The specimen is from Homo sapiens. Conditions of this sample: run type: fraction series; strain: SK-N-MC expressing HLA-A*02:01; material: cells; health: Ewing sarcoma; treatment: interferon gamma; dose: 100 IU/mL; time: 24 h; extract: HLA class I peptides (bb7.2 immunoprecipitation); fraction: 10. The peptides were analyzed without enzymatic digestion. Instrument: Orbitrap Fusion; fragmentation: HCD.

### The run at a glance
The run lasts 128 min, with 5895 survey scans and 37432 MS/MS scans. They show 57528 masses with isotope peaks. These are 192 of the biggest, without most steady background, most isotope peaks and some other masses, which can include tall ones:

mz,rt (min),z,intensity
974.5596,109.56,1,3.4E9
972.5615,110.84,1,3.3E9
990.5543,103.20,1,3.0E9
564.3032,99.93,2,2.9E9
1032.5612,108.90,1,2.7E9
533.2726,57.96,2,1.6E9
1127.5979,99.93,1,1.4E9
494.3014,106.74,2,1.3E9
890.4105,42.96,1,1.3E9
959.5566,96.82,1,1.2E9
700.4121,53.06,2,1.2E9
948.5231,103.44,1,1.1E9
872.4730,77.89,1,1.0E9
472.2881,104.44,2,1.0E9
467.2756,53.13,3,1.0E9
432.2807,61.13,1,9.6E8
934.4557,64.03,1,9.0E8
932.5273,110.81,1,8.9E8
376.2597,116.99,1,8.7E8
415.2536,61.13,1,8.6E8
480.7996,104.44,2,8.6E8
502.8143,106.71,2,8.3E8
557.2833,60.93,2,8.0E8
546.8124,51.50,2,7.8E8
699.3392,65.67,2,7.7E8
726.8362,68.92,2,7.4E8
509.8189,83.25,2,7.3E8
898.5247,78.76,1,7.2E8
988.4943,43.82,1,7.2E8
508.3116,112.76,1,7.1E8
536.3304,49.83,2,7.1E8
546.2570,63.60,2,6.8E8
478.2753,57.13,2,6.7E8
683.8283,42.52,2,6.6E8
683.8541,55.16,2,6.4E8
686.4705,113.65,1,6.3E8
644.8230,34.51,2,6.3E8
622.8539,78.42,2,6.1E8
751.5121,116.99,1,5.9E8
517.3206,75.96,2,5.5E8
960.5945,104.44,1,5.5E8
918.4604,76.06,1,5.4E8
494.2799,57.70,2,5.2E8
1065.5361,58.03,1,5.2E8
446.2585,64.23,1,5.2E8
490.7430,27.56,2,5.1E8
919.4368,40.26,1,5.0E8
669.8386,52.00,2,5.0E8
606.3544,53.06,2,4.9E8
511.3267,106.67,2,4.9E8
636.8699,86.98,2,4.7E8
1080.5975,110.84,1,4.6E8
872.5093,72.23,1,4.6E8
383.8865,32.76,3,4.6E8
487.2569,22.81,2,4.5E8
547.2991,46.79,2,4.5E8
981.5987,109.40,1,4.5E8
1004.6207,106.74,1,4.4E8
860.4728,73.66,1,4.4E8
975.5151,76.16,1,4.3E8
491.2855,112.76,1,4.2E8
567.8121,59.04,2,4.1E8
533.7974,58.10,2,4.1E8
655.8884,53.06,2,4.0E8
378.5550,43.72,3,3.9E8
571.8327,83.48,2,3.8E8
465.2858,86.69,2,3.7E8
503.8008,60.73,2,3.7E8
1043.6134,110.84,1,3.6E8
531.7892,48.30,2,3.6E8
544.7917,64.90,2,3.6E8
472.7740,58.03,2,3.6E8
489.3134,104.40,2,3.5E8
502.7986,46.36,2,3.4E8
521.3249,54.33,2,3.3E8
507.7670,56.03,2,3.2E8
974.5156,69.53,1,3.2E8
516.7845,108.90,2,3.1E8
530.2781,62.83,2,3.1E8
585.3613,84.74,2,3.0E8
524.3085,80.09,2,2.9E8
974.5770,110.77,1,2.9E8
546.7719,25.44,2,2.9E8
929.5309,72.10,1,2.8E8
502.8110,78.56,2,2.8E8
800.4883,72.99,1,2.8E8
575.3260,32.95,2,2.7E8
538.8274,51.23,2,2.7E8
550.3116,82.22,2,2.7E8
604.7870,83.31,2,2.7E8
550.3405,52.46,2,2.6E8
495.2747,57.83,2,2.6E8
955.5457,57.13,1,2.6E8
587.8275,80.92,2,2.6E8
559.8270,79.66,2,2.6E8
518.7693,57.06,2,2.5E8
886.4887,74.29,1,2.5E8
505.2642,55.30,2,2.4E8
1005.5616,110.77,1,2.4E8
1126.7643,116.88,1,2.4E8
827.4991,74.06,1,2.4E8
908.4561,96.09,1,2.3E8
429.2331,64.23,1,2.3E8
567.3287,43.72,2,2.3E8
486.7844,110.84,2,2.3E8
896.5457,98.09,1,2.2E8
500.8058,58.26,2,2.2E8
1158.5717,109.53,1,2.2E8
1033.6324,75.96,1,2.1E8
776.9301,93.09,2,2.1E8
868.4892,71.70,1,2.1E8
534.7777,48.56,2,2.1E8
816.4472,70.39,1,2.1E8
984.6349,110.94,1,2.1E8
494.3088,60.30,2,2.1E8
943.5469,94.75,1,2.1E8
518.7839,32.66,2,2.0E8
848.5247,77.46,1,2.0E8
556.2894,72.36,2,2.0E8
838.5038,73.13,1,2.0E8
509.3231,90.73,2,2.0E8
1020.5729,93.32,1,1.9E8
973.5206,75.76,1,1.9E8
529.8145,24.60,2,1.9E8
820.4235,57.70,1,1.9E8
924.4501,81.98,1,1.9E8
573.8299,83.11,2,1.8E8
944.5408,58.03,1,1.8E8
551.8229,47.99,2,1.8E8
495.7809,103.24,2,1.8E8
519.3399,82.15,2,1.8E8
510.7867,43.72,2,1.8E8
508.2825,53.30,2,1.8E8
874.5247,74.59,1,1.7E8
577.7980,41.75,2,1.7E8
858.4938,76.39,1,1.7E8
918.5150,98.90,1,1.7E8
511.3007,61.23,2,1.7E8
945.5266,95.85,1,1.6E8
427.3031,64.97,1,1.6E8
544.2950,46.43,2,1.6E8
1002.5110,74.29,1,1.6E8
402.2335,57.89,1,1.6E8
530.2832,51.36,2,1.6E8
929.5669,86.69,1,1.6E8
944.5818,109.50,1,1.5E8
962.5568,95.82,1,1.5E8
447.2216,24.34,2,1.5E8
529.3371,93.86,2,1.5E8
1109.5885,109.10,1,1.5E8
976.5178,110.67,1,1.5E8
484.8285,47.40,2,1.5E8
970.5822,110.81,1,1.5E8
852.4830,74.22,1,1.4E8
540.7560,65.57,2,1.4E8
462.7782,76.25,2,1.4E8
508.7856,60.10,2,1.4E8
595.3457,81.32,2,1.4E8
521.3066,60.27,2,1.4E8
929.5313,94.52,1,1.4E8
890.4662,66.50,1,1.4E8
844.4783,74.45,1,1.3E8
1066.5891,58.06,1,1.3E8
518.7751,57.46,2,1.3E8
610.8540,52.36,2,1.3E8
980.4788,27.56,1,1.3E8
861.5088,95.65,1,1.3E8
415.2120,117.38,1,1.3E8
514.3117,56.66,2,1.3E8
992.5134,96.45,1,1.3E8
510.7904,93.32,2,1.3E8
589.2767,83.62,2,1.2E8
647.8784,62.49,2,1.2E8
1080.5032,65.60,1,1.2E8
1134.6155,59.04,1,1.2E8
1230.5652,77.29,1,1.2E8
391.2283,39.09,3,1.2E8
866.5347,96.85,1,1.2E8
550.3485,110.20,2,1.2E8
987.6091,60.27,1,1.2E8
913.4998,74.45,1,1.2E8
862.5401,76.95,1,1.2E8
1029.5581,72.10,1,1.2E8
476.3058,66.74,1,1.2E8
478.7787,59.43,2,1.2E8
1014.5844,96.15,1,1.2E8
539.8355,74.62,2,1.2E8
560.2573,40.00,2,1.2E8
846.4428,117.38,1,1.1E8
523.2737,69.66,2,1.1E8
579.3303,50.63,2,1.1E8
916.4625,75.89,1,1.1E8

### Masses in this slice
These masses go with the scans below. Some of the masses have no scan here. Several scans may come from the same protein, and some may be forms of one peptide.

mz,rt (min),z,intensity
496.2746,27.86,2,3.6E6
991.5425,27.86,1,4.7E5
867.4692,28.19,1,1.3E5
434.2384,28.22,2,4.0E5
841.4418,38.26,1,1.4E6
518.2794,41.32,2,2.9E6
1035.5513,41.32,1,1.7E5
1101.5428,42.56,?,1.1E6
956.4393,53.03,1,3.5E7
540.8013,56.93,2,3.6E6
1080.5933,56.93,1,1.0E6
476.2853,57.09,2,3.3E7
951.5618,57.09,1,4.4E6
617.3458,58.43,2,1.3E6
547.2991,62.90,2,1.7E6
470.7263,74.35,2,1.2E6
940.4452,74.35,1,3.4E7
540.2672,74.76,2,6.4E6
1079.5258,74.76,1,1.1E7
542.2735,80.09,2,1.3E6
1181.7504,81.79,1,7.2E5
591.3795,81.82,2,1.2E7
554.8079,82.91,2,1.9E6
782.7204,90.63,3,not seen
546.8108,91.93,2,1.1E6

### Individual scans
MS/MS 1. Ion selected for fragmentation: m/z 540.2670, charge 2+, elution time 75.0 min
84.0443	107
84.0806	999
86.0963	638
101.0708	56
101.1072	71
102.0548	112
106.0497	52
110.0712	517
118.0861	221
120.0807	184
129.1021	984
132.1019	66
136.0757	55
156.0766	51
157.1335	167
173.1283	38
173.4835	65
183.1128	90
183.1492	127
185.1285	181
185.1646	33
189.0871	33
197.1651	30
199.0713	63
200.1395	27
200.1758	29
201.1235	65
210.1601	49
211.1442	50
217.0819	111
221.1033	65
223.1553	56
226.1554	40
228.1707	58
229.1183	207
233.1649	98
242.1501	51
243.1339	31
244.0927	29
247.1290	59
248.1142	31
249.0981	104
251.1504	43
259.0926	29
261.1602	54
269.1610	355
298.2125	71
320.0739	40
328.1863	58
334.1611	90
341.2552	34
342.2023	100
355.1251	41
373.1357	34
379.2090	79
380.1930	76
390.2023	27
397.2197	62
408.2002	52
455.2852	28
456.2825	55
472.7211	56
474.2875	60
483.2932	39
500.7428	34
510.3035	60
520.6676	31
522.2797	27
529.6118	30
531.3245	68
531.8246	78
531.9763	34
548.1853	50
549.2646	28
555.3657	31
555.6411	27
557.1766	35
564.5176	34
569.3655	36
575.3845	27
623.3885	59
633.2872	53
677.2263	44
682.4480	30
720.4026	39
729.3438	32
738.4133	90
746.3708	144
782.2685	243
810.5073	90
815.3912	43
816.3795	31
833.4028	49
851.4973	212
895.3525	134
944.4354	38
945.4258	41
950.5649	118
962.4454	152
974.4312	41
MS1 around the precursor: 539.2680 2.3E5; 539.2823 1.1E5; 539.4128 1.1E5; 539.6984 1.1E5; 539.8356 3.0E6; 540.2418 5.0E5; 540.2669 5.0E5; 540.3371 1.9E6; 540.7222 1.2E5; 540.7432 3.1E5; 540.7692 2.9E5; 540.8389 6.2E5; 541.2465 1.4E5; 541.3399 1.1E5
Interpretation: FLEENISEV
Chance of being right: 0.98
Alternatives: none close
Source protein: Pannexin-1 (PANX1, Q96RD7)
Fragment assignments: 84.0443 (E-18 immonium); 86.0963 (L/I immonium); 102.0548 (E immonium); 118.0861 (y1); 120.0807 (F immonium); 229.1183 (y2-18); 233.1649 (a2); 247.1290 (y2); 261.1602 (b2); 334.1611 (y3); 355.1251 (internal-EEN-18); 373.1357 (internal-EEN); 390.2023 (b3); 633.2872 (b5); 729.3438 (b6-17); 746.3708 (b6); 815.3912 (b7-18); 816.3795 (b7-17); 833.4028 (b7); 944.4354 (b8-18); 945.4258 (b8-17); 962.4454 (b8)
Likely co-fragmented peptide: KVLDILQHI [z=2] - 132.1019 (y1); 228.1707 (b2); 269.1610 (y2); 341.2552 (b3); 397.2197 (y3); 456.2825 (b4); 510.3035 (y4); 569.3655 (b5); 623.3885 (y5); 682.4480 (b6); 738.4133 (y6); 810.5073 (b7); 851.4973 (y7); 950.5649 (y8)

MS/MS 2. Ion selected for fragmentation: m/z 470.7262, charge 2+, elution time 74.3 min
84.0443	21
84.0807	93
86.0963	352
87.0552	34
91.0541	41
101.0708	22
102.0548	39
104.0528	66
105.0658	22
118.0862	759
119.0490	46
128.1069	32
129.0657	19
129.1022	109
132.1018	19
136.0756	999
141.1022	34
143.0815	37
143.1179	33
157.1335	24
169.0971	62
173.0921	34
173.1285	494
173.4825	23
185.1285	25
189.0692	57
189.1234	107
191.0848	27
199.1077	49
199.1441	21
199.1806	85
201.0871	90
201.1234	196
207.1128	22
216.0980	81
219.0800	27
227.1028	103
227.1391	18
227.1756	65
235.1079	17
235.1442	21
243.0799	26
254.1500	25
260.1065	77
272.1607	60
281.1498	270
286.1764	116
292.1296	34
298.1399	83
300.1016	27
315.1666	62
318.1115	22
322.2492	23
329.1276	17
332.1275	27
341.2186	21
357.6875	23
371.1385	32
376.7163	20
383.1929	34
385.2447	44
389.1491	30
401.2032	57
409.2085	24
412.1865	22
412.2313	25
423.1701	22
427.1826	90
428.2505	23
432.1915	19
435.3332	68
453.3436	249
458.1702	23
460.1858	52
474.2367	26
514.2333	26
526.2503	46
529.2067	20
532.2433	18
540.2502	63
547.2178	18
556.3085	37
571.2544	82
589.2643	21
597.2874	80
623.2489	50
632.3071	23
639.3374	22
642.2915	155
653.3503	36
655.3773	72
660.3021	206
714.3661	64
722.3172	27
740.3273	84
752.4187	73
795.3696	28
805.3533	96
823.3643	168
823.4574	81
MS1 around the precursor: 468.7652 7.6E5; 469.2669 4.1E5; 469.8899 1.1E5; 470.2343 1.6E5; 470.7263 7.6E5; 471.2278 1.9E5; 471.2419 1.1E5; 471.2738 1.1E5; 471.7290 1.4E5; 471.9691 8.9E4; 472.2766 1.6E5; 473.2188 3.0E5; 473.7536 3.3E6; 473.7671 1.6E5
Interpretation: SIAEMGAYV
Chance of being right: 0.99
Alternatives: none close
Source protein: Eukaryotic translation initiation factor 2 subunit 1 (EIF2S1, P05198)
Fragment assignments: 84.0443 (E-18 immonium); 86.0963 (L/I immonium); 101.0708 (internal-GA-28); 102.0548 (E immonium); 104.0528 (M immonium); 118.0862 (y1); 129.0657 (internal-GA); 136.0756 (Y immonium); 157.1335 (internal-IA-28); 173.0921 (internal-AE-28); 173.1285 (a2); 185.1285 (internal-IA); 189.0692 (internal-MG); 201.0871 (internal-AE); 201.1234 (b2); 207.1128 (internal-AY-28); 235.1079 (internal-AY); 254.1500 (b3-18); 260.1065 (internal-MGA); 272.1607 (b3); 281.1498 (y2); 292.1296 (internal-GAY); 300.1016 (internal-EMG-18); 318.1115 (internal-EMG); 332.1275 (internal-AEM); 383.1929 (b4-18); 389.1491 (internal-AEMG); 401.2032 (b4); 409.2085 (y4); 423.1701 (internal-MGAY); 514.2333 (b5-18); 532.2433 (b5); 540.2502 (y5); 571.2544 (b6-18); 589.2643 (b6); 632.3071 (a7); 642.2915 (b7-18); 660.3021 (b7); 722.3172 (y7-18); 740.3273 (y7); 795.3696 (a8); 805.3533 (b8-18); 823.3643 (b8)

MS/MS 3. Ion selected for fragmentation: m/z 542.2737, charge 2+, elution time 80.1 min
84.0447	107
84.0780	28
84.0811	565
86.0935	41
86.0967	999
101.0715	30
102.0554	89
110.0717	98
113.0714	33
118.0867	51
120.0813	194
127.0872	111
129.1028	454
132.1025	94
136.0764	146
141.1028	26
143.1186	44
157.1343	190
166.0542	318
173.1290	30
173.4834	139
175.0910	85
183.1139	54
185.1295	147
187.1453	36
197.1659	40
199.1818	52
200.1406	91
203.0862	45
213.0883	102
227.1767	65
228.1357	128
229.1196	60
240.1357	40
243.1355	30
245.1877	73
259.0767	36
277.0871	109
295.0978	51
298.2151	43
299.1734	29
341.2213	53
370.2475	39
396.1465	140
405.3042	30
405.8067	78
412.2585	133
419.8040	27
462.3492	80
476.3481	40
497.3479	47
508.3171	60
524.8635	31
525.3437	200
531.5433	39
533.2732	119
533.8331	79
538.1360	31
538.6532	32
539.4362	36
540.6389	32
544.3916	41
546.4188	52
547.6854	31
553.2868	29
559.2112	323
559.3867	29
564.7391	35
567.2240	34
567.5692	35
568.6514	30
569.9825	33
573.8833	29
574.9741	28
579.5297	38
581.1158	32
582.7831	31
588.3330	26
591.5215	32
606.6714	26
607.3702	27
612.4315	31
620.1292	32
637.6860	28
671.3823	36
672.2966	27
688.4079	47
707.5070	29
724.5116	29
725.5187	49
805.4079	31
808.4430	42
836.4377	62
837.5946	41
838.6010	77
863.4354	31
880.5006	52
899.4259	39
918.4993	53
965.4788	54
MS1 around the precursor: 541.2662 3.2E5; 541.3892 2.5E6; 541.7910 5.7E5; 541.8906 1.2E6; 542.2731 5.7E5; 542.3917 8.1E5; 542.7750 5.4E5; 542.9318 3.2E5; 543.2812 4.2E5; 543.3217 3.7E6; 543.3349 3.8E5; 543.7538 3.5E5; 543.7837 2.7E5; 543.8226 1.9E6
Interpretation: ALLNIYTEM(+15.99)
Chance of being right: 0.99
Alternatives: none close
Source protein: Solute carrier organic anion transporter family member 4A1 (SLCO4A1, Q96BD0)
Fragment assignments: 84.0447 (E-18 immonium); 86.0967 (L/I immonium); 102.0554 (E immonium); 136.0764 (Y immonium); 157.1343 (a2); 166.0542 (y1); 185.1295 (b2); 277.0871 (y2-18); 295.0978 (y2); 298.2151 (b3); 341.2213 (internal-LLN); 396.1465 (y3); 412.2585 (b4); 497.3479 (a5); 508.3171 (b5-17); 525.3437 (b5); 533.2732 (prec-18^2); 559.2112 (y4); 671.3823 (b6-17); 672.2966 (y5); 688.4079 (b6); 899.4259 (y7); 918.4993 (b8)

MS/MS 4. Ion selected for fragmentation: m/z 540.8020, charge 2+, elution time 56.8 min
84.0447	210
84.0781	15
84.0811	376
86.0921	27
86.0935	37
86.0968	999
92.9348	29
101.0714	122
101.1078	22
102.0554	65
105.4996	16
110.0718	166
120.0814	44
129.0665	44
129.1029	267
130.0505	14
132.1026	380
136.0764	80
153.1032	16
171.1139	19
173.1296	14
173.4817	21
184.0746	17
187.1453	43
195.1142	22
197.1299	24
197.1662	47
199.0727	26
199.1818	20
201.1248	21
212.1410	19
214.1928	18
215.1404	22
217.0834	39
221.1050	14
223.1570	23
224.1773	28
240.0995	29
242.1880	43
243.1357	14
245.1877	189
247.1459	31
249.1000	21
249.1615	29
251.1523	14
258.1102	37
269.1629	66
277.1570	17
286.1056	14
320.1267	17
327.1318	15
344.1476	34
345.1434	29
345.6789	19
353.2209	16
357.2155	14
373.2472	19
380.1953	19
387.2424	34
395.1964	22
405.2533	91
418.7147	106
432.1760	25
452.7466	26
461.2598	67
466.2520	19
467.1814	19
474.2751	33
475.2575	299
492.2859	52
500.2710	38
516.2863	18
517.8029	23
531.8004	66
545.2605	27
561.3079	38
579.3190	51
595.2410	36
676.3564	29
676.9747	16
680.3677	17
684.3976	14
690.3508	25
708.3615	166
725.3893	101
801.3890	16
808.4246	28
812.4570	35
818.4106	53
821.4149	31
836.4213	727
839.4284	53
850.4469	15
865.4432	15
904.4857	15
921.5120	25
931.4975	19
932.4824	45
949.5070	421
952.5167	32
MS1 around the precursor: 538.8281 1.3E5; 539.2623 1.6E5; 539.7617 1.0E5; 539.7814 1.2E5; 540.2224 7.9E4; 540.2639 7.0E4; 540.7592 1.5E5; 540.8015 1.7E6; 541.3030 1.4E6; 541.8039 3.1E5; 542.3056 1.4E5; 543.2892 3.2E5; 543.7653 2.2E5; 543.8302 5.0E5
Interpretation: KLYSSEQLL
Chance of being right: 0.99
Alternatives: none close
Source protein: DNA damage-inducible transcript 4 protein (DDIT4, Q9NX09)
Fragment assignments: 84.0447 (E-18 immonium); 84.0811 (K-17 immonium); 86.0968 (L/I immonium); 101.0714 (Q immonium); 101.1078 (a1); 102.0554 (E immonium); 132.1026 (y1); 136.0764 (Y immonium); 199.0727 (internal-SE-18); 214.1928 (a2); 217.0834 (internal-SE); 224.1773 (b2-18); 240.0995 (internal-EQ-18); 242.1880 (b2); 245.1877 (y2); 249.1615 (internal-LY-28); 258.1102 (internal-EQ); 277.1570 (internal-LY); 327.1318 (internal-SEQ-18); 345.1434 (internal-SEQ); 345.6789 (b6-18^2); 373.2472 (y3); 387.2424 (b3-18); 405.2533 (b3); 418.7147 (b7^2); 432.1760 (internal-SSEQ); 466.2520 (b8-18^2); 467.1814 (internal-YSSE); 474.2751 (b4-18); 475.2575 (b8^2); 492.2859 (b4); 531.8004 (prec-18^2); 561.3079 (b5-18); 579.3190 (b5); 676.3564 (y6); 680.3677 (a6); 690.3508 (b6-18); 708.3615 (b6); 808.4246 (a7); 818.4106 (b7-18); 821.4149 (y7-18); 836.4213 (b7); 839.4284 (y7); 921.5120 (a8); 931.4975 (b8-18); 932.4824 (b8-17); 949.5070 (b8)
Likely co-fragmented peptide: KLDDIVQHI [z=2] - 269.1629 (y2); 357.2155 (b3); 684.3976 (b6); 812.4570 (b7); 952.5167 (y8)

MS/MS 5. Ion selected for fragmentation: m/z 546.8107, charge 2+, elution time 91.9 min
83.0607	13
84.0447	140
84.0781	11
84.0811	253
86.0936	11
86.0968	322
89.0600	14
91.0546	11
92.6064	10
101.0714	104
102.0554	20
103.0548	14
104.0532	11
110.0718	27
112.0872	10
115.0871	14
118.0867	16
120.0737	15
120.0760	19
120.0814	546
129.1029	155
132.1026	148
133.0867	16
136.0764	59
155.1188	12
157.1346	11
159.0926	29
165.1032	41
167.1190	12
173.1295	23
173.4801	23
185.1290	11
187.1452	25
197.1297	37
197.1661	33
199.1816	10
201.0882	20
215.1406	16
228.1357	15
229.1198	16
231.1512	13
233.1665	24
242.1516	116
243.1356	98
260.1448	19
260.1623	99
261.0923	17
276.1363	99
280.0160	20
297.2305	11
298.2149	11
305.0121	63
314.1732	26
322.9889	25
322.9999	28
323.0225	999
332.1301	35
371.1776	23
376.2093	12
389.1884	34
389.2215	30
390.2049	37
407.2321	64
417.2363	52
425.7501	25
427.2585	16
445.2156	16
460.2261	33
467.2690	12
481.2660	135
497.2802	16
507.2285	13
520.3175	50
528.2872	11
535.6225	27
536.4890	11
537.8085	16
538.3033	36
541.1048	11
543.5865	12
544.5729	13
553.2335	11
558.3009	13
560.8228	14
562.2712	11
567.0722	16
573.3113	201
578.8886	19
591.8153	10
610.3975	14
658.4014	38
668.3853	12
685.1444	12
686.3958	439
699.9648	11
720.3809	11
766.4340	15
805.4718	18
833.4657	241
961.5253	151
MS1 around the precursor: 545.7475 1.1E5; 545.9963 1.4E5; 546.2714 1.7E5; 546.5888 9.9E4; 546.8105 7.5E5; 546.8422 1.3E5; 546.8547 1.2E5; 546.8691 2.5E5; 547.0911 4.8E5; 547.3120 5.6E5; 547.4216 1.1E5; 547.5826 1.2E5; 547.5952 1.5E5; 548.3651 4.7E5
Interpretation: KMEALLFQL
Chance of being right: 0.99
Alternatives: none close
Source protein: Protein timeless homolog (TIMELESS, Q9UNS1)
Fragment assignments: 84.0447 (E-18 immonium); 84.0811 (K-17 immonium); 86.0968 (L/I immonium); 101.0714 (Q immonium); 102.0554 (E immonium); 104.0532 (M immonium); 120.0814 (F immonium); 132.1026 (y1); 157.1346 (internal-AL-28); 185.1290 (internal-AL); 201.0882 (internal-EA); 242.1516 (y2-18); 243.1356 (y2-17); 260.1448 (b2); 260.1623 (y2); 261.0923 (internal-ME); 276.1363 (internal-FQ); 298.2149 (internal-ALL); 314.1732 (internal-EAL); 332.1301 (internal-MEA); 371.1776 (b3-18); 389.1884 (b3); 389.2215 (y3-18); 390.2049 (y3-17); 407.2321 (y3); 417.2363 (b7^2); 427.2585 (internal-EALL); 445.2156 (internal-MEAL); 460.2261 (b4); 481.2660 (b8^2); 520.3175 (y4); 537.8085 (prec-18^2); 538.3033 (prec-17^2); 573.3113 (b5); 658.4014 (a6); 668.3853 (b6-18); 686.3958 (b6); 805.4718 (a7); 833.4657 (b7); 961.5253 (b8)

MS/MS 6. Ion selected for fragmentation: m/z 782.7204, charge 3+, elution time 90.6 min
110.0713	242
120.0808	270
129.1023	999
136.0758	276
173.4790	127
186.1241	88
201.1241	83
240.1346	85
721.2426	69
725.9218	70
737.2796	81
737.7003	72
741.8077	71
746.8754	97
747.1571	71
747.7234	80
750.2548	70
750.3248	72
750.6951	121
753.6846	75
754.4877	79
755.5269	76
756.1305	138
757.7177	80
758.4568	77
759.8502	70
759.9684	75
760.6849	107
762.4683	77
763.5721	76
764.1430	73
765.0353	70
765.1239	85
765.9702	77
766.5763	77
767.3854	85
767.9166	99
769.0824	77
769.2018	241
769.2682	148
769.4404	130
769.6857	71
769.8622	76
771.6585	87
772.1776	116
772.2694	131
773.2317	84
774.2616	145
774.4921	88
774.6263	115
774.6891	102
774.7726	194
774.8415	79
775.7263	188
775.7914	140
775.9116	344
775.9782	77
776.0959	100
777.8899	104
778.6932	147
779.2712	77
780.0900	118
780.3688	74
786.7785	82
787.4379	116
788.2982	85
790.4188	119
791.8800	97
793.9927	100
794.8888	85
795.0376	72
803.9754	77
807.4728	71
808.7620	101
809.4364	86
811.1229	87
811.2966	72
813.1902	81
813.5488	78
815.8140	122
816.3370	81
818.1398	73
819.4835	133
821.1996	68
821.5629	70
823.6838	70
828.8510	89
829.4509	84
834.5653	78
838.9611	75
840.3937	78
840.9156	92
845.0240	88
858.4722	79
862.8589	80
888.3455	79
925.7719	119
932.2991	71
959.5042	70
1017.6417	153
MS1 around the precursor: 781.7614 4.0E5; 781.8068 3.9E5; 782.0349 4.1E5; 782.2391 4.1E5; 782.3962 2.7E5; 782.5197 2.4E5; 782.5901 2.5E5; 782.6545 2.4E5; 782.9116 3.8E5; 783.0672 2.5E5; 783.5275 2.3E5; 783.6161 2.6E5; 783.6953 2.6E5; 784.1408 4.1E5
Interpretation: no confident match

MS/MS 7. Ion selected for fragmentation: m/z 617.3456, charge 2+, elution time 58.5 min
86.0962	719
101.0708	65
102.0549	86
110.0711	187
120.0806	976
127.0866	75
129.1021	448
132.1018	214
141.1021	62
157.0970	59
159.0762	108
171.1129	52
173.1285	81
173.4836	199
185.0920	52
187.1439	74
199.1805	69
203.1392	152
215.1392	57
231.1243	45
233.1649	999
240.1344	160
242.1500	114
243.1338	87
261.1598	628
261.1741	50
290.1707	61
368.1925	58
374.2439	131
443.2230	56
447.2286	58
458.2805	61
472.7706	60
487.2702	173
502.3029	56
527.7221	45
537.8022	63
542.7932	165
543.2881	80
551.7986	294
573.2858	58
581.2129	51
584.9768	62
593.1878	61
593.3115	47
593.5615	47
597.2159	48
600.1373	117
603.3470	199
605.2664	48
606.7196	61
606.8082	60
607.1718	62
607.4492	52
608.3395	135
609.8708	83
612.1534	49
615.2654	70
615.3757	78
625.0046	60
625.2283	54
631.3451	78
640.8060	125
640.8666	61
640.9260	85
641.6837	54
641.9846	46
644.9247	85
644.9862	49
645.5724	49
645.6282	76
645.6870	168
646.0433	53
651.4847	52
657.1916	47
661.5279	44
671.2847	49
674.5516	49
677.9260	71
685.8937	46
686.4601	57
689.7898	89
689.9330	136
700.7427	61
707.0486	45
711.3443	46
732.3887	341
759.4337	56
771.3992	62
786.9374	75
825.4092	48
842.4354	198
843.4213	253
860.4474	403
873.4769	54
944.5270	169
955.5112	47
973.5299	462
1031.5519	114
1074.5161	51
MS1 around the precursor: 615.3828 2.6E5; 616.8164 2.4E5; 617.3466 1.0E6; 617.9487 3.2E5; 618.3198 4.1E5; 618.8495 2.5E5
Interpretation: FLIQEKGQSAL
Chance of being right: 0.99
Alternatives: none close
Source protein: Glucose-6-phosphate exchanger SLC37A4 (SLC37A4, O43826)
Fragment assignments: 86.0962 (L/I immonium); 101.0708 (Q immonium); 102.0549 (E immonium); 120.0806 (F immonium); 132.1018 (y1); 159.0762 (internal-SA); 203.1392 (y2); 233.1649 (a2); 242.1500 (internal-IQ); 261.1598 (b2); 290.1707 (y3); 374.2439 (b3); 443.2230 (internal-QEKG); 487.2702 (y9^2); 502.3029 (b4); 542.7932 (b10-18^2); 543.2881 (b10-17^2); 551.7986 (b10^2); 603.3470 (y6); 608.3395 (prec-18^2); 631.3451 (b5); 732.3887 (y7); 759.4337 (b6); 842.4354 (y8-18); 843.4213 (y8-17); 860.4474 (y8); 944.5270 (b8); 973.5299 (y9); 1031.5519 (b9)

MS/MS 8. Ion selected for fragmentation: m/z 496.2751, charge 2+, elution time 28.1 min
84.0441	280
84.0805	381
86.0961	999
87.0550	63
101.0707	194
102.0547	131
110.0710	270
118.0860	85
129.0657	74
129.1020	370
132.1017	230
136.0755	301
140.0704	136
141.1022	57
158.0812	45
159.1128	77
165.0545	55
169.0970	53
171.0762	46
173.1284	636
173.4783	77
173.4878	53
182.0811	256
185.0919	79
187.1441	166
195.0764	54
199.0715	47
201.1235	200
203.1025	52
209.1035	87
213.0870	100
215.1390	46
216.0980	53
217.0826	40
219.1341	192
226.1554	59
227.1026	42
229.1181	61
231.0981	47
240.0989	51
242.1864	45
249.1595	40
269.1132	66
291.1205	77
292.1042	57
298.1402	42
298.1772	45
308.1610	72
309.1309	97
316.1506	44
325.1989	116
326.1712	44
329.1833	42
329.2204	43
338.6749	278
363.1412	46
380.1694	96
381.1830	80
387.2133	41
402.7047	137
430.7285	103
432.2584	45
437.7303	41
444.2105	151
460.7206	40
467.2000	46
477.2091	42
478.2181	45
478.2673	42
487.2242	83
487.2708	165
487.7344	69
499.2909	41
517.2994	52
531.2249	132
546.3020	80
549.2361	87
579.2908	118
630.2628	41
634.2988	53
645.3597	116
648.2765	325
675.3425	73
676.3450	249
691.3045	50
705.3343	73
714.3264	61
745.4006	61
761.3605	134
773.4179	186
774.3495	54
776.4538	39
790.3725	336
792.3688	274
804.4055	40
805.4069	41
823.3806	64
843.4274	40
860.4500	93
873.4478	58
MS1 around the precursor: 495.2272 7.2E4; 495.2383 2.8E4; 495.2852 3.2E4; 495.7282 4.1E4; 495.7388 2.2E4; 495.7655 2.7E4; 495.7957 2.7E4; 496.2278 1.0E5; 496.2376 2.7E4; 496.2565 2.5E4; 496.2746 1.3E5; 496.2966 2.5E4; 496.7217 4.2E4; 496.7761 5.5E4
Interpretation: KLSSTQQSL
Chance of being right: 0.99
Alternatives: none close
Source protein: ELKS/Rab6-interacting/CAST family member 1 (ERC1, Q8IUD2)
Fragment assignments: 84.0441 (Q-17 immonium); 84.0805 (K-17 immonium); 86.0961 (L/I immonium); 101.0707 (Q immonium); 132.1017 (y1); 201.1235 (y2-18); 219.1341 (y2); 242.1864 (b2); 329.1833 (y3-18); 329.2204 (b3); 387.2133 (b7^2); 430.7285 (b8^2); 487.2708 (prec-18^2); 499.2909 (b5-18); 517.2994 (b5); 645.3597 (b6); 773.4179 (b7); 843.4274 (b8-17); 860.4500 (b8)
Likely co-fragmented peptide: SLDENGTRV [z=2] - 118.0860 (y1); 316.1506 (b3); 432.2584 (y4); 546.3020 (y5); 675.3425 (y6); 790.3725 (y7)

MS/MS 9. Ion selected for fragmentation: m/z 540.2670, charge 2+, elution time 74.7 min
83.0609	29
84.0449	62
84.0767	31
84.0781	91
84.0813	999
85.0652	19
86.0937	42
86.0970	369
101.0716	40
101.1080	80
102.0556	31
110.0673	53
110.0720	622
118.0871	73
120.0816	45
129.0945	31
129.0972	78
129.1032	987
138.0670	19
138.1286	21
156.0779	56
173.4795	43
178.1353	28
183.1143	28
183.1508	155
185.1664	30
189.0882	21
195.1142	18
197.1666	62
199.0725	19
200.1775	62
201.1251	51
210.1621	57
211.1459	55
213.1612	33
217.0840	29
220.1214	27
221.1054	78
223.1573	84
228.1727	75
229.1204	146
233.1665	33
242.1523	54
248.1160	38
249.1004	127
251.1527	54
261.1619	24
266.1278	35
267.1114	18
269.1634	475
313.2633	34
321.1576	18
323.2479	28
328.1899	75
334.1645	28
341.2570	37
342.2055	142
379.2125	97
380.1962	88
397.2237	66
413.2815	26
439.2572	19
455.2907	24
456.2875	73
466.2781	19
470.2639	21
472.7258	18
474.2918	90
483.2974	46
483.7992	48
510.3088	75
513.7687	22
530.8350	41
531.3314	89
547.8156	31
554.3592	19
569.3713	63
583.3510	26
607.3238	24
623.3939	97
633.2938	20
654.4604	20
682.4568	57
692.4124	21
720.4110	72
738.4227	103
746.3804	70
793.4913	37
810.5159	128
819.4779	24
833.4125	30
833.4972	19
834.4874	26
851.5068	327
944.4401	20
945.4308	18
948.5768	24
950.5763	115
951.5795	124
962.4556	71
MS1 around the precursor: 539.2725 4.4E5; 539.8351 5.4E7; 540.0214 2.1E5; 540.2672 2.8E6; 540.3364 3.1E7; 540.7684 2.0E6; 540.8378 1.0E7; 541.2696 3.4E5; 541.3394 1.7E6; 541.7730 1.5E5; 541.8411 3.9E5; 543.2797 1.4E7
The same precursor as scan 1 and at about the same time. The peaks in common include that scan's b2, b5, b6, b7, b8, y1 and y3.
Interpretation: FLEENISEV
Chance of being right: 0.90
Alternatives: none close
Source protein: Pannexin-1 (PANX1, Q96RD7)
Fragment assignments: 84.0449 (E-18 immonium); 86.0970 (L/I immonium); 102.0556 (E immonium); 118.0871 (y1); 120.0816 (F immonium); 229.1204 (y2-18); 233.1665 (a2); 261.1619 (b2); 334.1645 (y3); 633.2938 (b5); 746.3804 (b6); 833.4125 (b7); 944.4401 (b8-18); 945.4308 (b8-17); 962.4556 (b8)
Likely co-fragmented peptide: KVLDILQHI [z=2] - 228.1727 (b2); 269.1634 (y2); 341.2570 (b3); 397.2237 (y3); 456.2875 (b4); 510.3088 (y4); 569.3713 (b5); 623.3939 (y5); 682.4568 (b6); 738.4227 (y6); 810.5159 (b7); 851.5068 (y7); 950.5763 (y8)

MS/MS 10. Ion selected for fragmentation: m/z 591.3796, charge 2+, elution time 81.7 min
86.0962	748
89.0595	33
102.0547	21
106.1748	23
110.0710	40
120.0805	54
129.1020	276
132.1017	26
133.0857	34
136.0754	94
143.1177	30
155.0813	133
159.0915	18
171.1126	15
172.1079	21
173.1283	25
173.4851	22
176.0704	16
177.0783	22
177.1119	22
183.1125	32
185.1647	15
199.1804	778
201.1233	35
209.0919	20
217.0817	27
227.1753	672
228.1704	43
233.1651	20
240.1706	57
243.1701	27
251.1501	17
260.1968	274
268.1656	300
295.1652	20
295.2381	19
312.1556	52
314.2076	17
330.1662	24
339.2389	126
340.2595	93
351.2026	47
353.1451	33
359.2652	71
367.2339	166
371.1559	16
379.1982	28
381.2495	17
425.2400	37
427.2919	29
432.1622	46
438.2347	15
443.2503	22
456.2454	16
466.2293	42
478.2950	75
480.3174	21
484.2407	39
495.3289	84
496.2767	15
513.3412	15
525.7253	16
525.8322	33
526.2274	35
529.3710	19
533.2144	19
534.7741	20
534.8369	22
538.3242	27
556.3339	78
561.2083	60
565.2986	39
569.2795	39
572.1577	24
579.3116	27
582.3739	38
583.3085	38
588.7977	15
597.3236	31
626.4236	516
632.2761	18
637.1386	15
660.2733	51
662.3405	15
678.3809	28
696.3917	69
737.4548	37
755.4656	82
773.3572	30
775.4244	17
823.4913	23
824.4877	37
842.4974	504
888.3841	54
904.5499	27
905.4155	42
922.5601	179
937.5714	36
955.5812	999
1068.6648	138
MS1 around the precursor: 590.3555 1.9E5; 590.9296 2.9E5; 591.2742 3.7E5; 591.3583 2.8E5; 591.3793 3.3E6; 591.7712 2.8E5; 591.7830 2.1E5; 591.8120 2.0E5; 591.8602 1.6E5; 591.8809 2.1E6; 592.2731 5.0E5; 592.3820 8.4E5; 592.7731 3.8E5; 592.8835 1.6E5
Interpretation: ILLSEPGLVKL
Chance of being right: 0.99
Alternatives: none close
Source protein: Serine/threonine-protein kinase TAO2 (TAOK2, Q9UL54)
Fragment assignments: 86.0962 (L/I immonium); 102.0547 (E immonium); 132.1017 (y1); 143.1177 (internal-GL-28); 155.0813 (internal-PG); 171.1126 (internal-GL); 173.1283 (internal-LS-28); 183.1125 (internal-LS-18); 199.1804 (a2); 201.1233 (internal-LS); 217.0817 (internal-SE); 227.1753 (b2); 228.1704 (internal-VK); 243.1701 (y2-17); 260.1968 (y2); 268.1656 (internal-PGL); 312.1556 (internal-LSE-18); 314.2076 (internal-LLS); 330.1662 (internal-LSE); 340.2595 (b3); 359.2652 (y3); 367.2339 (internal-PGLV); 371.1559 (internal-SEPG); 427.2919 (b4); 443.2503 (internal-LLSE); 478.2950 (y9^2); 495.3289 (internal-PGLVK); 525.8322 (b10^2); 529.3710 (y5); 534.8369 (y10^2); 538.3242 (b5-18); 556.3339 (b5); 582.3739 (prec-18^2); 626.4236 (y6); 737.4548 (y7-18); 755.4656 (y7); 823.4913 (b8); 824.4877 (y8-18); 842.4974 (y8); 904.5499 (b9-18); 922.5601 (b9); 937.5714 (y9-18); 955.5812 (y9); 1068.6648 (y10)

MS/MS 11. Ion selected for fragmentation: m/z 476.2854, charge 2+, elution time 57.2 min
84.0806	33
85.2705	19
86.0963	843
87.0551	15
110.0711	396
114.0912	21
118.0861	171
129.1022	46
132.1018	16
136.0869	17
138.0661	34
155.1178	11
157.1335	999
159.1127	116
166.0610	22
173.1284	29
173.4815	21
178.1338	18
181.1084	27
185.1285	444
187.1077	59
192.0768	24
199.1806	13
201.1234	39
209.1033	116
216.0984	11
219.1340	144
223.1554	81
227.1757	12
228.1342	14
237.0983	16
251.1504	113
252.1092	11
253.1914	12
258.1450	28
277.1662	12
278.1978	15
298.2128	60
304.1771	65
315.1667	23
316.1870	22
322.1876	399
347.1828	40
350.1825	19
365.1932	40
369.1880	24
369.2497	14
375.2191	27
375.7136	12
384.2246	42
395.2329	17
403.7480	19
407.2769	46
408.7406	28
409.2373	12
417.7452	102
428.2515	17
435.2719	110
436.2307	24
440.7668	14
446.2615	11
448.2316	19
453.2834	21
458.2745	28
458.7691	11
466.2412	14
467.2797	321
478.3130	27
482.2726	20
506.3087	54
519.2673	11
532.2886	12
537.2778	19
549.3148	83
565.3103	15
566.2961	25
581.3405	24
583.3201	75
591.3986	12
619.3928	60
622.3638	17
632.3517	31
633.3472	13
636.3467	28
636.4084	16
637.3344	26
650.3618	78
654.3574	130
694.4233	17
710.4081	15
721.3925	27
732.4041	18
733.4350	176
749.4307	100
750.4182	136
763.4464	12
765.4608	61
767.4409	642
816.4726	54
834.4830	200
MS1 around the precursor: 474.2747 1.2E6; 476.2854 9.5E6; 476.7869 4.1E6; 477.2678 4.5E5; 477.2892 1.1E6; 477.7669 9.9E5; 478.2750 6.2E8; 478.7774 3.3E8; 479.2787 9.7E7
Interpretation: AILAHLNTV
Chance of being right: 0.99
Alternatives: none close
Source protein: Protein timeless homolog (TIMELESS, Q9UNS1)
Fragment assignments: 86.0963 (L/I immonium); 87.0551 (N immonium); 110.0711 (H immonium); 118.0861 (y1); 157.1335 (a2); 181.1084 (internal-AH-28); 185.1285 (b2); 199.1806 (internal-IL-28); 201.1234 (y2-18); 209.1033 (internal-AH); 216.0984 (internal-NT); 219.1340 (y2); 223.1554 (internal-HL-28); 227.1757 (internal-IL); 228.1342 (internal-LN); 251.1504 (internal-HL); 298.2128 (b3); 315.1667 (y3-18); 322.1876 (internal-LAH); 365.1932 (internal-HLN); 369.2497 (b4); 375.2191 (y7-18^2); 375.7136 (y7-17^2); 384.2246 (y7^2); 408.7406 (b8-18^2); 417.7452 (b8^2); 428.2515 (y4-18); 435.2719 (internal-ILAH); 436.2307 (internal-AHLN); 440.7668 (y8^2); 446.2615 (y4); 466.2412 (internal-HLNT); 467.2797 (prec-18^2); 478.3130 (a5); 506.3087 (b5); 565.3103 (y5-18); 566.2961 (y5-17); 583.3201 (y5); 591.3986 (a6); 619.3928 (b6); 636.3467 (y6-18); 637.3344 (y6-17); 654.3574 (y6); 733.4350 (b7); 749.4307 (y7-18); 750.4182 (y7-17); 767.4409 (y7); 816.4726 (b8-18); 834.4830 (b8)
Likely co-fragmented peptide: SVALVIHNV [z=2] - 187.1077 (b2); 258.1450 (b3); 369.1880 (y3); 482.2726 (y4); 581.3405 (y5); 694.4233 (y6); 765.4608 (y7)

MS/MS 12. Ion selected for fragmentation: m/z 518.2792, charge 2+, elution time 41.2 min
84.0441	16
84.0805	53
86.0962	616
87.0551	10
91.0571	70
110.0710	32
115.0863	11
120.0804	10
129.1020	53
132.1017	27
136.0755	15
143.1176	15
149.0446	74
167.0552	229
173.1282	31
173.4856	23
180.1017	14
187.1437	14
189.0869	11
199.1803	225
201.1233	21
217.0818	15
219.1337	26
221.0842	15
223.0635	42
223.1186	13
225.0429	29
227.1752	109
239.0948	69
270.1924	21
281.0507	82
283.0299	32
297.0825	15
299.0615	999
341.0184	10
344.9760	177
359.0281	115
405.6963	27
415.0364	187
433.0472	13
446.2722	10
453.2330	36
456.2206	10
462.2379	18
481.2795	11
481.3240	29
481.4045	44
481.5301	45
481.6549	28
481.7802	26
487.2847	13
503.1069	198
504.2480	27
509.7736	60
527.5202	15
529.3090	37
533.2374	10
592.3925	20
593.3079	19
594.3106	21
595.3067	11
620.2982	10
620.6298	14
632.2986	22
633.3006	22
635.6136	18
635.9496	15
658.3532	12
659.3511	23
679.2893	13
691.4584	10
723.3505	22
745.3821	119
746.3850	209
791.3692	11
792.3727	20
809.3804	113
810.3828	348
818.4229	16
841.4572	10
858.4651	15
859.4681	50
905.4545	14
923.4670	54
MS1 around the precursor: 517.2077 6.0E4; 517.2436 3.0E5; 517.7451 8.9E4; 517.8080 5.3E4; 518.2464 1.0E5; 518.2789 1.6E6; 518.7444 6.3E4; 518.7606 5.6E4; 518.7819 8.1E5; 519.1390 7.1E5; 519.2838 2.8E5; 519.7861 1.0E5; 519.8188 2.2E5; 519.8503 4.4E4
Interpretation: ILSEM(+15.99)RASL
Chance of being right: 0.99
Alternatives: none close
Source protein: 2'-5'-oligoadenylate synthase 3 (OAS3, Q9Y6K5)
Fragment assignments: 84.0441 (E-18 immonium); 86.0962 (L/I immonium); 132.1017 (y1); 199.1803 (a2); 201.1233 (y2-18); 219.1337 (y2); 227.1752 (b2); 446.2722 (y4); 529.3090 (y5-64); 593.3079 (y5); 658.3532 (y6-64); 745.3821 (y7-64); 746.3850 (b6); 791.3692 (y7-18); 809.3804 (y7); 858.4651 (y8-64)

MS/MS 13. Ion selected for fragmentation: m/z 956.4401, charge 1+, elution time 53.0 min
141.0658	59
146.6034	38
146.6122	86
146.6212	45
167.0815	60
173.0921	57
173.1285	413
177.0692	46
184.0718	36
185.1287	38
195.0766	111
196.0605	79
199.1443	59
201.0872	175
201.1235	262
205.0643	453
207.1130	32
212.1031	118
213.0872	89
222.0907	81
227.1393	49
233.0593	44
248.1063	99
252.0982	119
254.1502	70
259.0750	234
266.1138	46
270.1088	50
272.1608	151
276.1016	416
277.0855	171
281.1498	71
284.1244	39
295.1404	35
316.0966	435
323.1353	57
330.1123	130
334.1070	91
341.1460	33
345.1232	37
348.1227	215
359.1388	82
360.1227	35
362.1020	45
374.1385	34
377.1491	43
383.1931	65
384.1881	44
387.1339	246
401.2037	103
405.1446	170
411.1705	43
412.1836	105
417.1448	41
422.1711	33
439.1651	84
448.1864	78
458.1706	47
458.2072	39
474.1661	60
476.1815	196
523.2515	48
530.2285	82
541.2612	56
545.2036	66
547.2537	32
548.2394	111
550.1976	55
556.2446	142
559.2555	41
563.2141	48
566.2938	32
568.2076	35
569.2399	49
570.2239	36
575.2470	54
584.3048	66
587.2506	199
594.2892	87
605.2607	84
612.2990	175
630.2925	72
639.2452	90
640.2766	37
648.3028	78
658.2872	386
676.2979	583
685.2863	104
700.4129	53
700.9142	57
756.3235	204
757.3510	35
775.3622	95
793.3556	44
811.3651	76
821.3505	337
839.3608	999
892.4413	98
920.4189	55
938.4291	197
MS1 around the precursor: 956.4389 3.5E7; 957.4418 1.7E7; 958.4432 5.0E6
Against scan 2, this peptide measures about 15.99 Da heavier. The peaks in common include that scan's b2, b3, b4 and y2. Shifted by that mass: scan 2's b5 to 548.2394, b6 to 605.2607, b7 to 676.2979, b8 to 839.3608, y5 to 556.2446.
Interpretation: SIAEM(+15.99)GAYV
Chance of being right: 0.99
Alternatives: none close
Source protein: Eukaryotic translation initiation factor 2 subunit 1 (EIF2S1, P05198)
Fragment assignments: 173.1285 (a2); 201.1235 (b2); 272.1608 (b3); 276.1016 (internal-M(+15.99)GA); 281.1498 (y2); 316.0966 (internal-EM(+15.99)G-18); 330.1123 (internal-AEM(+15.99)-18); 334.1070 (internal-EM(+15.99)G); 348.1227 (internal-AEM(+15.99)); 383.1931 (b4-18); 401.2037 (b4); 405.1446 (internal-AEM(+15.99)G); 439.1651 (internal-M(+15.99)GAY); 530.2285 (b5-18); 541.2612 (b6-64); 548.2394 (b5); 556.2446 (y5); 587.2506 (b6-18); 605.2607 (b6); 612.2990 (b7-64); 648.3028 (a7); 658.2872 (b7-18); 676.2979 (b7); 685.2863 (y6); 756.3235 (y7); 775.3622 (b8-64); 811.3651 (a8); 821.3505 (b8-18); 839.3608 (b8); 892.4413 (prec-64); 938.4291 (prec-18)

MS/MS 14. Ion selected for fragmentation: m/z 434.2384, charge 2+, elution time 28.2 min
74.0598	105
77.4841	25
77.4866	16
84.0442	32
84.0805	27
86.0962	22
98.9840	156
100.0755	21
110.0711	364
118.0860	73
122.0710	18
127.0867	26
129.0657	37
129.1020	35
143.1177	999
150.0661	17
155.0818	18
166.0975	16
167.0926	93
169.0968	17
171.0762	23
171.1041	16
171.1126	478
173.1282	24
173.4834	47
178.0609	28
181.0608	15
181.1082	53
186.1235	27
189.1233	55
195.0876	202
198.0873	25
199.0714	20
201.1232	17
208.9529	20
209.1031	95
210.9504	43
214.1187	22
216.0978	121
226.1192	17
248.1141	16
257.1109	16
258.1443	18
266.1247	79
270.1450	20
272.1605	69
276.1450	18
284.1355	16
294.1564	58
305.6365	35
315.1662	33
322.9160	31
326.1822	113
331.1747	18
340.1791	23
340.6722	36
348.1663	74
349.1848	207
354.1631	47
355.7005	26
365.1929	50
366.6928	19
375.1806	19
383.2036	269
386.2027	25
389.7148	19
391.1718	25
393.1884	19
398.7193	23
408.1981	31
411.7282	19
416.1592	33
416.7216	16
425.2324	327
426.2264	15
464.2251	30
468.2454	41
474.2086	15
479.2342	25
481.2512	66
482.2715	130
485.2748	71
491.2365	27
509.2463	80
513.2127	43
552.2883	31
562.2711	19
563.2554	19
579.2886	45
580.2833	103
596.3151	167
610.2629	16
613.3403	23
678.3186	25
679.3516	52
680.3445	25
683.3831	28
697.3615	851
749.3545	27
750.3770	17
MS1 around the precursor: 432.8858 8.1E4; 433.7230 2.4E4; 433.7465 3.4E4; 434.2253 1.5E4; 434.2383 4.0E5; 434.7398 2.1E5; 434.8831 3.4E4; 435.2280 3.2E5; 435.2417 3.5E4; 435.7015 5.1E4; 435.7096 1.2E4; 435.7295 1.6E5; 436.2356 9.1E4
Interpretation: AVTNVGHAV
Chance of being right: 0.99
Alternatives: none close
Source protein: A-kinase anchor protein 11 (AKAP11, Q9UKA4)
Fragment assignments: 74.0598 (T immonium); 100.0755 (y1-18); 110.0711 (H immonium); 118.0860 (y1); 143.1177 (a2); 167.0926 (internal-GH-28); 171.1126 (b2); 173.1282 (internal-VT-28); 181.1082 (internal-HA-28); 186.1235 (internal-NV-28); 189.1233 (y2); 195.0876 (internal-GH); 198.0873 (internal-TN-18); 201.1232 (internal-VT); 209.1031 (internal-HA); 214.1187 (internal-NV); 216.0978 (internal-TN); 266.1247 (internal-GHA); 272.1605 (b3); 294.1564 (internal-VGH); 315.1662 (internal-VTN); 326.1822 (y3); 331.1747 (b7-18^2); 340.1791 (b7^2); 340.6722 (y7-17^2); 349.1848 (y7^2); 365.1929 (y4-18); 366.6928 (b8-18^2); 383.2036 (y4); 386.2027 (b4); 389.7148 (y8-18^2); 398.7193 (y8^2); 408.1981 (internal-NVGH); 425.2324 (prec-18^2); 468.2454 (b5-17); 482.2715 (y5); 485.2748 (b5); 579.2886 (y6-17); 596.3151 (y6); 679.3516 (b7); 697.3615 (y7)
Likely co-fragmented peptide: SPAHAVDAV [z=2] - 393.1884 (b4); 464.2251 (b5); 678.3186 (b7); 749.3545 (b8)

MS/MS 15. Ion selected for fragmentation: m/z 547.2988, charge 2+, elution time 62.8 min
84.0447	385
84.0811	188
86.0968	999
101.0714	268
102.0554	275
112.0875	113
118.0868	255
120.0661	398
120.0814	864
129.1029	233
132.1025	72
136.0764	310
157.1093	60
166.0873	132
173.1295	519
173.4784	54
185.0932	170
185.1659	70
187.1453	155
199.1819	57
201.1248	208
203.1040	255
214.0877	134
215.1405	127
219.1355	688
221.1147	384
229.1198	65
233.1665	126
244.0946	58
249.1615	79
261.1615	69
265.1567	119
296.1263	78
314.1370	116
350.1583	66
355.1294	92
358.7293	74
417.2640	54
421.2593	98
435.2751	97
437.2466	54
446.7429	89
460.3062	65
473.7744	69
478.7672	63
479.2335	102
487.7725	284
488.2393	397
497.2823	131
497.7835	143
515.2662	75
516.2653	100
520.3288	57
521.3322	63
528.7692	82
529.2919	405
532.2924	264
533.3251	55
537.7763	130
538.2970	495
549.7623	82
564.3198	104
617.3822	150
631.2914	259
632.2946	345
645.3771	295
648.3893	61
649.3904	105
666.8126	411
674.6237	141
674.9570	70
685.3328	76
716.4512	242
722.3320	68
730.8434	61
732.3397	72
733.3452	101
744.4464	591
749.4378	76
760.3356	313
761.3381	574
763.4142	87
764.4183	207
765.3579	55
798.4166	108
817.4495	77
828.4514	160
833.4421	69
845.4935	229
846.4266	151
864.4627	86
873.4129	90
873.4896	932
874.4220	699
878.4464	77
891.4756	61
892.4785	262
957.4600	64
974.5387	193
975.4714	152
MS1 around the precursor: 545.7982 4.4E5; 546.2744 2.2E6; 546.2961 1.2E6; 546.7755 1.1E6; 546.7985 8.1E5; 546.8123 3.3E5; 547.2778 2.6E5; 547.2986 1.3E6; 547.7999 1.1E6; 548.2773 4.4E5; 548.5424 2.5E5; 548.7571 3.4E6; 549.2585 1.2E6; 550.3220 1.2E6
Interpretation: FLRDLVETT
Chance of being right: 0.99
Alternatives: none close
Source protein: Protein timeless homolog (TIMELESS, Q9UNS1)
Fragment assignments: 84.0447 (E-18 immonium); 86.0968 (L/I immonium); 102.0554 (y1-18); 112.0875 (R-17 immonium); 120.0661 (y1); 120.0814 (F immonium); 203.1040 (y2-18); 221.1147 (y2); 233.1665 (a2); 261.1615 (b2); 350.1583 (y3); 417.2640 (b3); 437.2466 (b7^2); 478.7672 (b8-18^2); 487.7725 (b8^2); 515.2662 (b4-17); 532.2924 (b4); 538.2970 (prec-18^2); 617.3822 (a5); 645.3771 (b5); 716.4512 (a6); 744.4464 (b6); 833.4421 (y7); 845.4935 (a7); 873.4896 (b7); 974.5387 (b8)
Likely co-fragmented peptide: SLQDQVRFV [z=2] - 118.0868 (y1); 201.1248 (b2); 265.1567 (y2); 421.2593 (y3); 520.3288 (y4); 648.3893 (y5); 763.4142 (y6); 891.4756 (y7)

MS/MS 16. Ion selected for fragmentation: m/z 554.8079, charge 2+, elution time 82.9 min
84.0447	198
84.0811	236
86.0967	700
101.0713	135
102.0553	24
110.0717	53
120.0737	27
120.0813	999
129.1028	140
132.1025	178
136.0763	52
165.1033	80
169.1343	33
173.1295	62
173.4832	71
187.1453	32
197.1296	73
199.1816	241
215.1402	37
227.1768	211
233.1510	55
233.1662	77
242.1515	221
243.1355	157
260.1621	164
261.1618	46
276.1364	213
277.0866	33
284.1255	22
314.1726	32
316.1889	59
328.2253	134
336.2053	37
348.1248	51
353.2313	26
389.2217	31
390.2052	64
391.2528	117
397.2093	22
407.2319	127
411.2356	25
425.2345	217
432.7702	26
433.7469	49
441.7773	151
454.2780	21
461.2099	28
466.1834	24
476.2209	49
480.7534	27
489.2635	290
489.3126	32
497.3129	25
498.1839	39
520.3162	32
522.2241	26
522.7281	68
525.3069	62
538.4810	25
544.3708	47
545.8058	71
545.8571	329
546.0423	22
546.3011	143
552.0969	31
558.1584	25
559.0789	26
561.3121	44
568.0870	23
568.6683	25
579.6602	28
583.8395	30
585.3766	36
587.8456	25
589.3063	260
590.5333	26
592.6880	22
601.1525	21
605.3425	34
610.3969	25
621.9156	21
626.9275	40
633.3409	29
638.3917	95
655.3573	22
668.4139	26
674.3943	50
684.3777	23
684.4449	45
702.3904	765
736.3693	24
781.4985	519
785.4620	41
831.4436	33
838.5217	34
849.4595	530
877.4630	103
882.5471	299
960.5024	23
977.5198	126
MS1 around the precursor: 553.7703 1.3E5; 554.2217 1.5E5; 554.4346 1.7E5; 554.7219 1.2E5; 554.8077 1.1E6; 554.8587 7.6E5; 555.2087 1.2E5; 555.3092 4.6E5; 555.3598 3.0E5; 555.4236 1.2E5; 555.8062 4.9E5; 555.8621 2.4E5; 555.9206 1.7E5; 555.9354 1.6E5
Compared with scan 5, the neutral mass is about 15.99 Da heavier. The peaks in common include scan 5's y1, y2, y3 and y4. Moved by the same mass: scan 5's b2 to 276.1364, b4 to 476.2209, b5 to 589.3063, b6 to 702.3904, b7 to 849.4595.
Interpretation: KM(+15.99)EALLFQL
Chance of being right: 0.99
Alternatives: none close
Source protein: Protein timeless homolog (TIMELESS, Q9UNS1)
Fragment assignments: 84.0447 (E-18 immonium); 84.0811 (K-17 immonium); 86.0967 (L/I immonium); 101.0713 (Q immonium); 102.0553 (E immonium); 120.0813 (F immonium); 132.1025 (y1); 233.1662 (internal-LF-28); 242.1515 (y2-18); 243.1355 (y2-17); 260.1621 (y2); 261.1618 (internal-LF); 276.1364 (b2); 277.0866 (internal-M(+15.99)E); 314.1726 (internal-EAL); 348.1248 (internal-M(+15.99)EA); 389.2217 (y3-18); 390.2052 (y3-17); 407.2319 (y3); 425.2345 (b7^2); 461.2099 (internal-M(+15.99)EAL); 476.2209 (b4); 480.7534 (b8-17^2); 489.2635 (b8^2); 520.3162 (y4); 525.3069 (b5-64); 545.8058 (prec-18^2); 546.3011 (prec-17^2); 561.3121 (a5); 589.3063 (b5); 638.3917 (b6-64); 674.3943 (a6); 684.3777 (b6-18); 702.3904 (b6); 785.4620 (b7-64); 831.4436 (b7-18); 849.4595 (b7); 977.5198 (b8)
Likely co-fragmented peptide: LLTPVRLPSI [z=2] - 227.1768 (b2); 316.1889 (y3); 328.2253 (b3); 585.3766 (y5); 684.4449 (y6); 781.4985 (y7); 882.5471 (y8)

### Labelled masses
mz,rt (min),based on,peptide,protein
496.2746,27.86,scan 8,KLSSTQQSL,ERC1
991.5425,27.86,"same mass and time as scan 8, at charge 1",KLSSTQQSL,ERC1
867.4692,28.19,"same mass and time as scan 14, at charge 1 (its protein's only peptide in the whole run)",AVTNVGHAV,AKAP11 (rests on one peptide)
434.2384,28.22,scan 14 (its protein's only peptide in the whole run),AVTNVGHAV,AKAP11 (rests on one peptide)
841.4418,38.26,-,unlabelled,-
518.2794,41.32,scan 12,ILSEM(+15.99)RASL,OAS3
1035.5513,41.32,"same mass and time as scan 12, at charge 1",ILSEM(+15.99)RASL,OAS3
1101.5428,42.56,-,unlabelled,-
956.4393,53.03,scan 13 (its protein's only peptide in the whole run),SIAEM(+15.99)GAYV,EIF2S1 (rests on one peptide)
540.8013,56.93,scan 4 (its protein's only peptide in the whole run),KLYSSEQLL,DDIT4 (rests on one peptide)
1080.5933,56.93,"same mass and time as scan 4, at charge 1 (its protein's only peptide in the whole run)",KLYSSEQLL,DDIT4 (rests on one peptide)
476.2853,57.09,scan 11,AILAHLNTV,TIMELESS
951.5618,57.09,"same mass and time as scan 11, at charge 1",AILAHLNTV,TIMELESS
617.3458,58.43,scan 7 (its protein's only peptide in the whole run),FLIQEKGQSAL,SLC37A4 (rests on one peptide)
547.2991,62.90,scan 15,FLRDLVETT,TIMELESS
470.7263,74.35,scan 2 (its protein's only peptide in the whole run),SIAEMGAYV,EIF2S1 (rests on one peptide)
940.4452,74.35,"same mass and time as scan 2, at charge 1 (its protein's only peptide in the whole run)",SIAEMGAYV,EIF2S1 (rests on one peptide)
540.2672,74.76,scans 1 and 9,FLEENISEV,PANX1
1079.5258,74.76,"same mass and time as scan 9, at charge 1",FLEENISEV,PANX1
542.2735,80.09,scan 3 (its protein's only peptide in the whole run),ALLNIYTEM(+15.99),SLCO4A1 (rests on one peptide)
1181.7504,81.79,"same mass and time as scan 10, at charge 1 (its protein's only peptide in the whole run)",ILLSEPGLVKL,TAOK2 (rests on one peptide)
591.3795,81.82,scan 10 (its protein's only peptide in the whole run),ILLSEPGLVKL,TAOK2 (rests on one peptide)
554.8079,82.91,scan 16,KM(+15.99)EALLFQL,TIMELESS
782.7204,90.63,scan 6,unlabelled,-
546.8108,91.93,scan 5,KMEALLFQL,TIMELESS

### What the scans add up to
- Scans 5, 11, 15 and 16: 3 peptides of Protein timeless homolog (TIMELESS, Q9UNS1). These scans cover residues 498-506, 737-745 and 848-856 of its 1208 residues.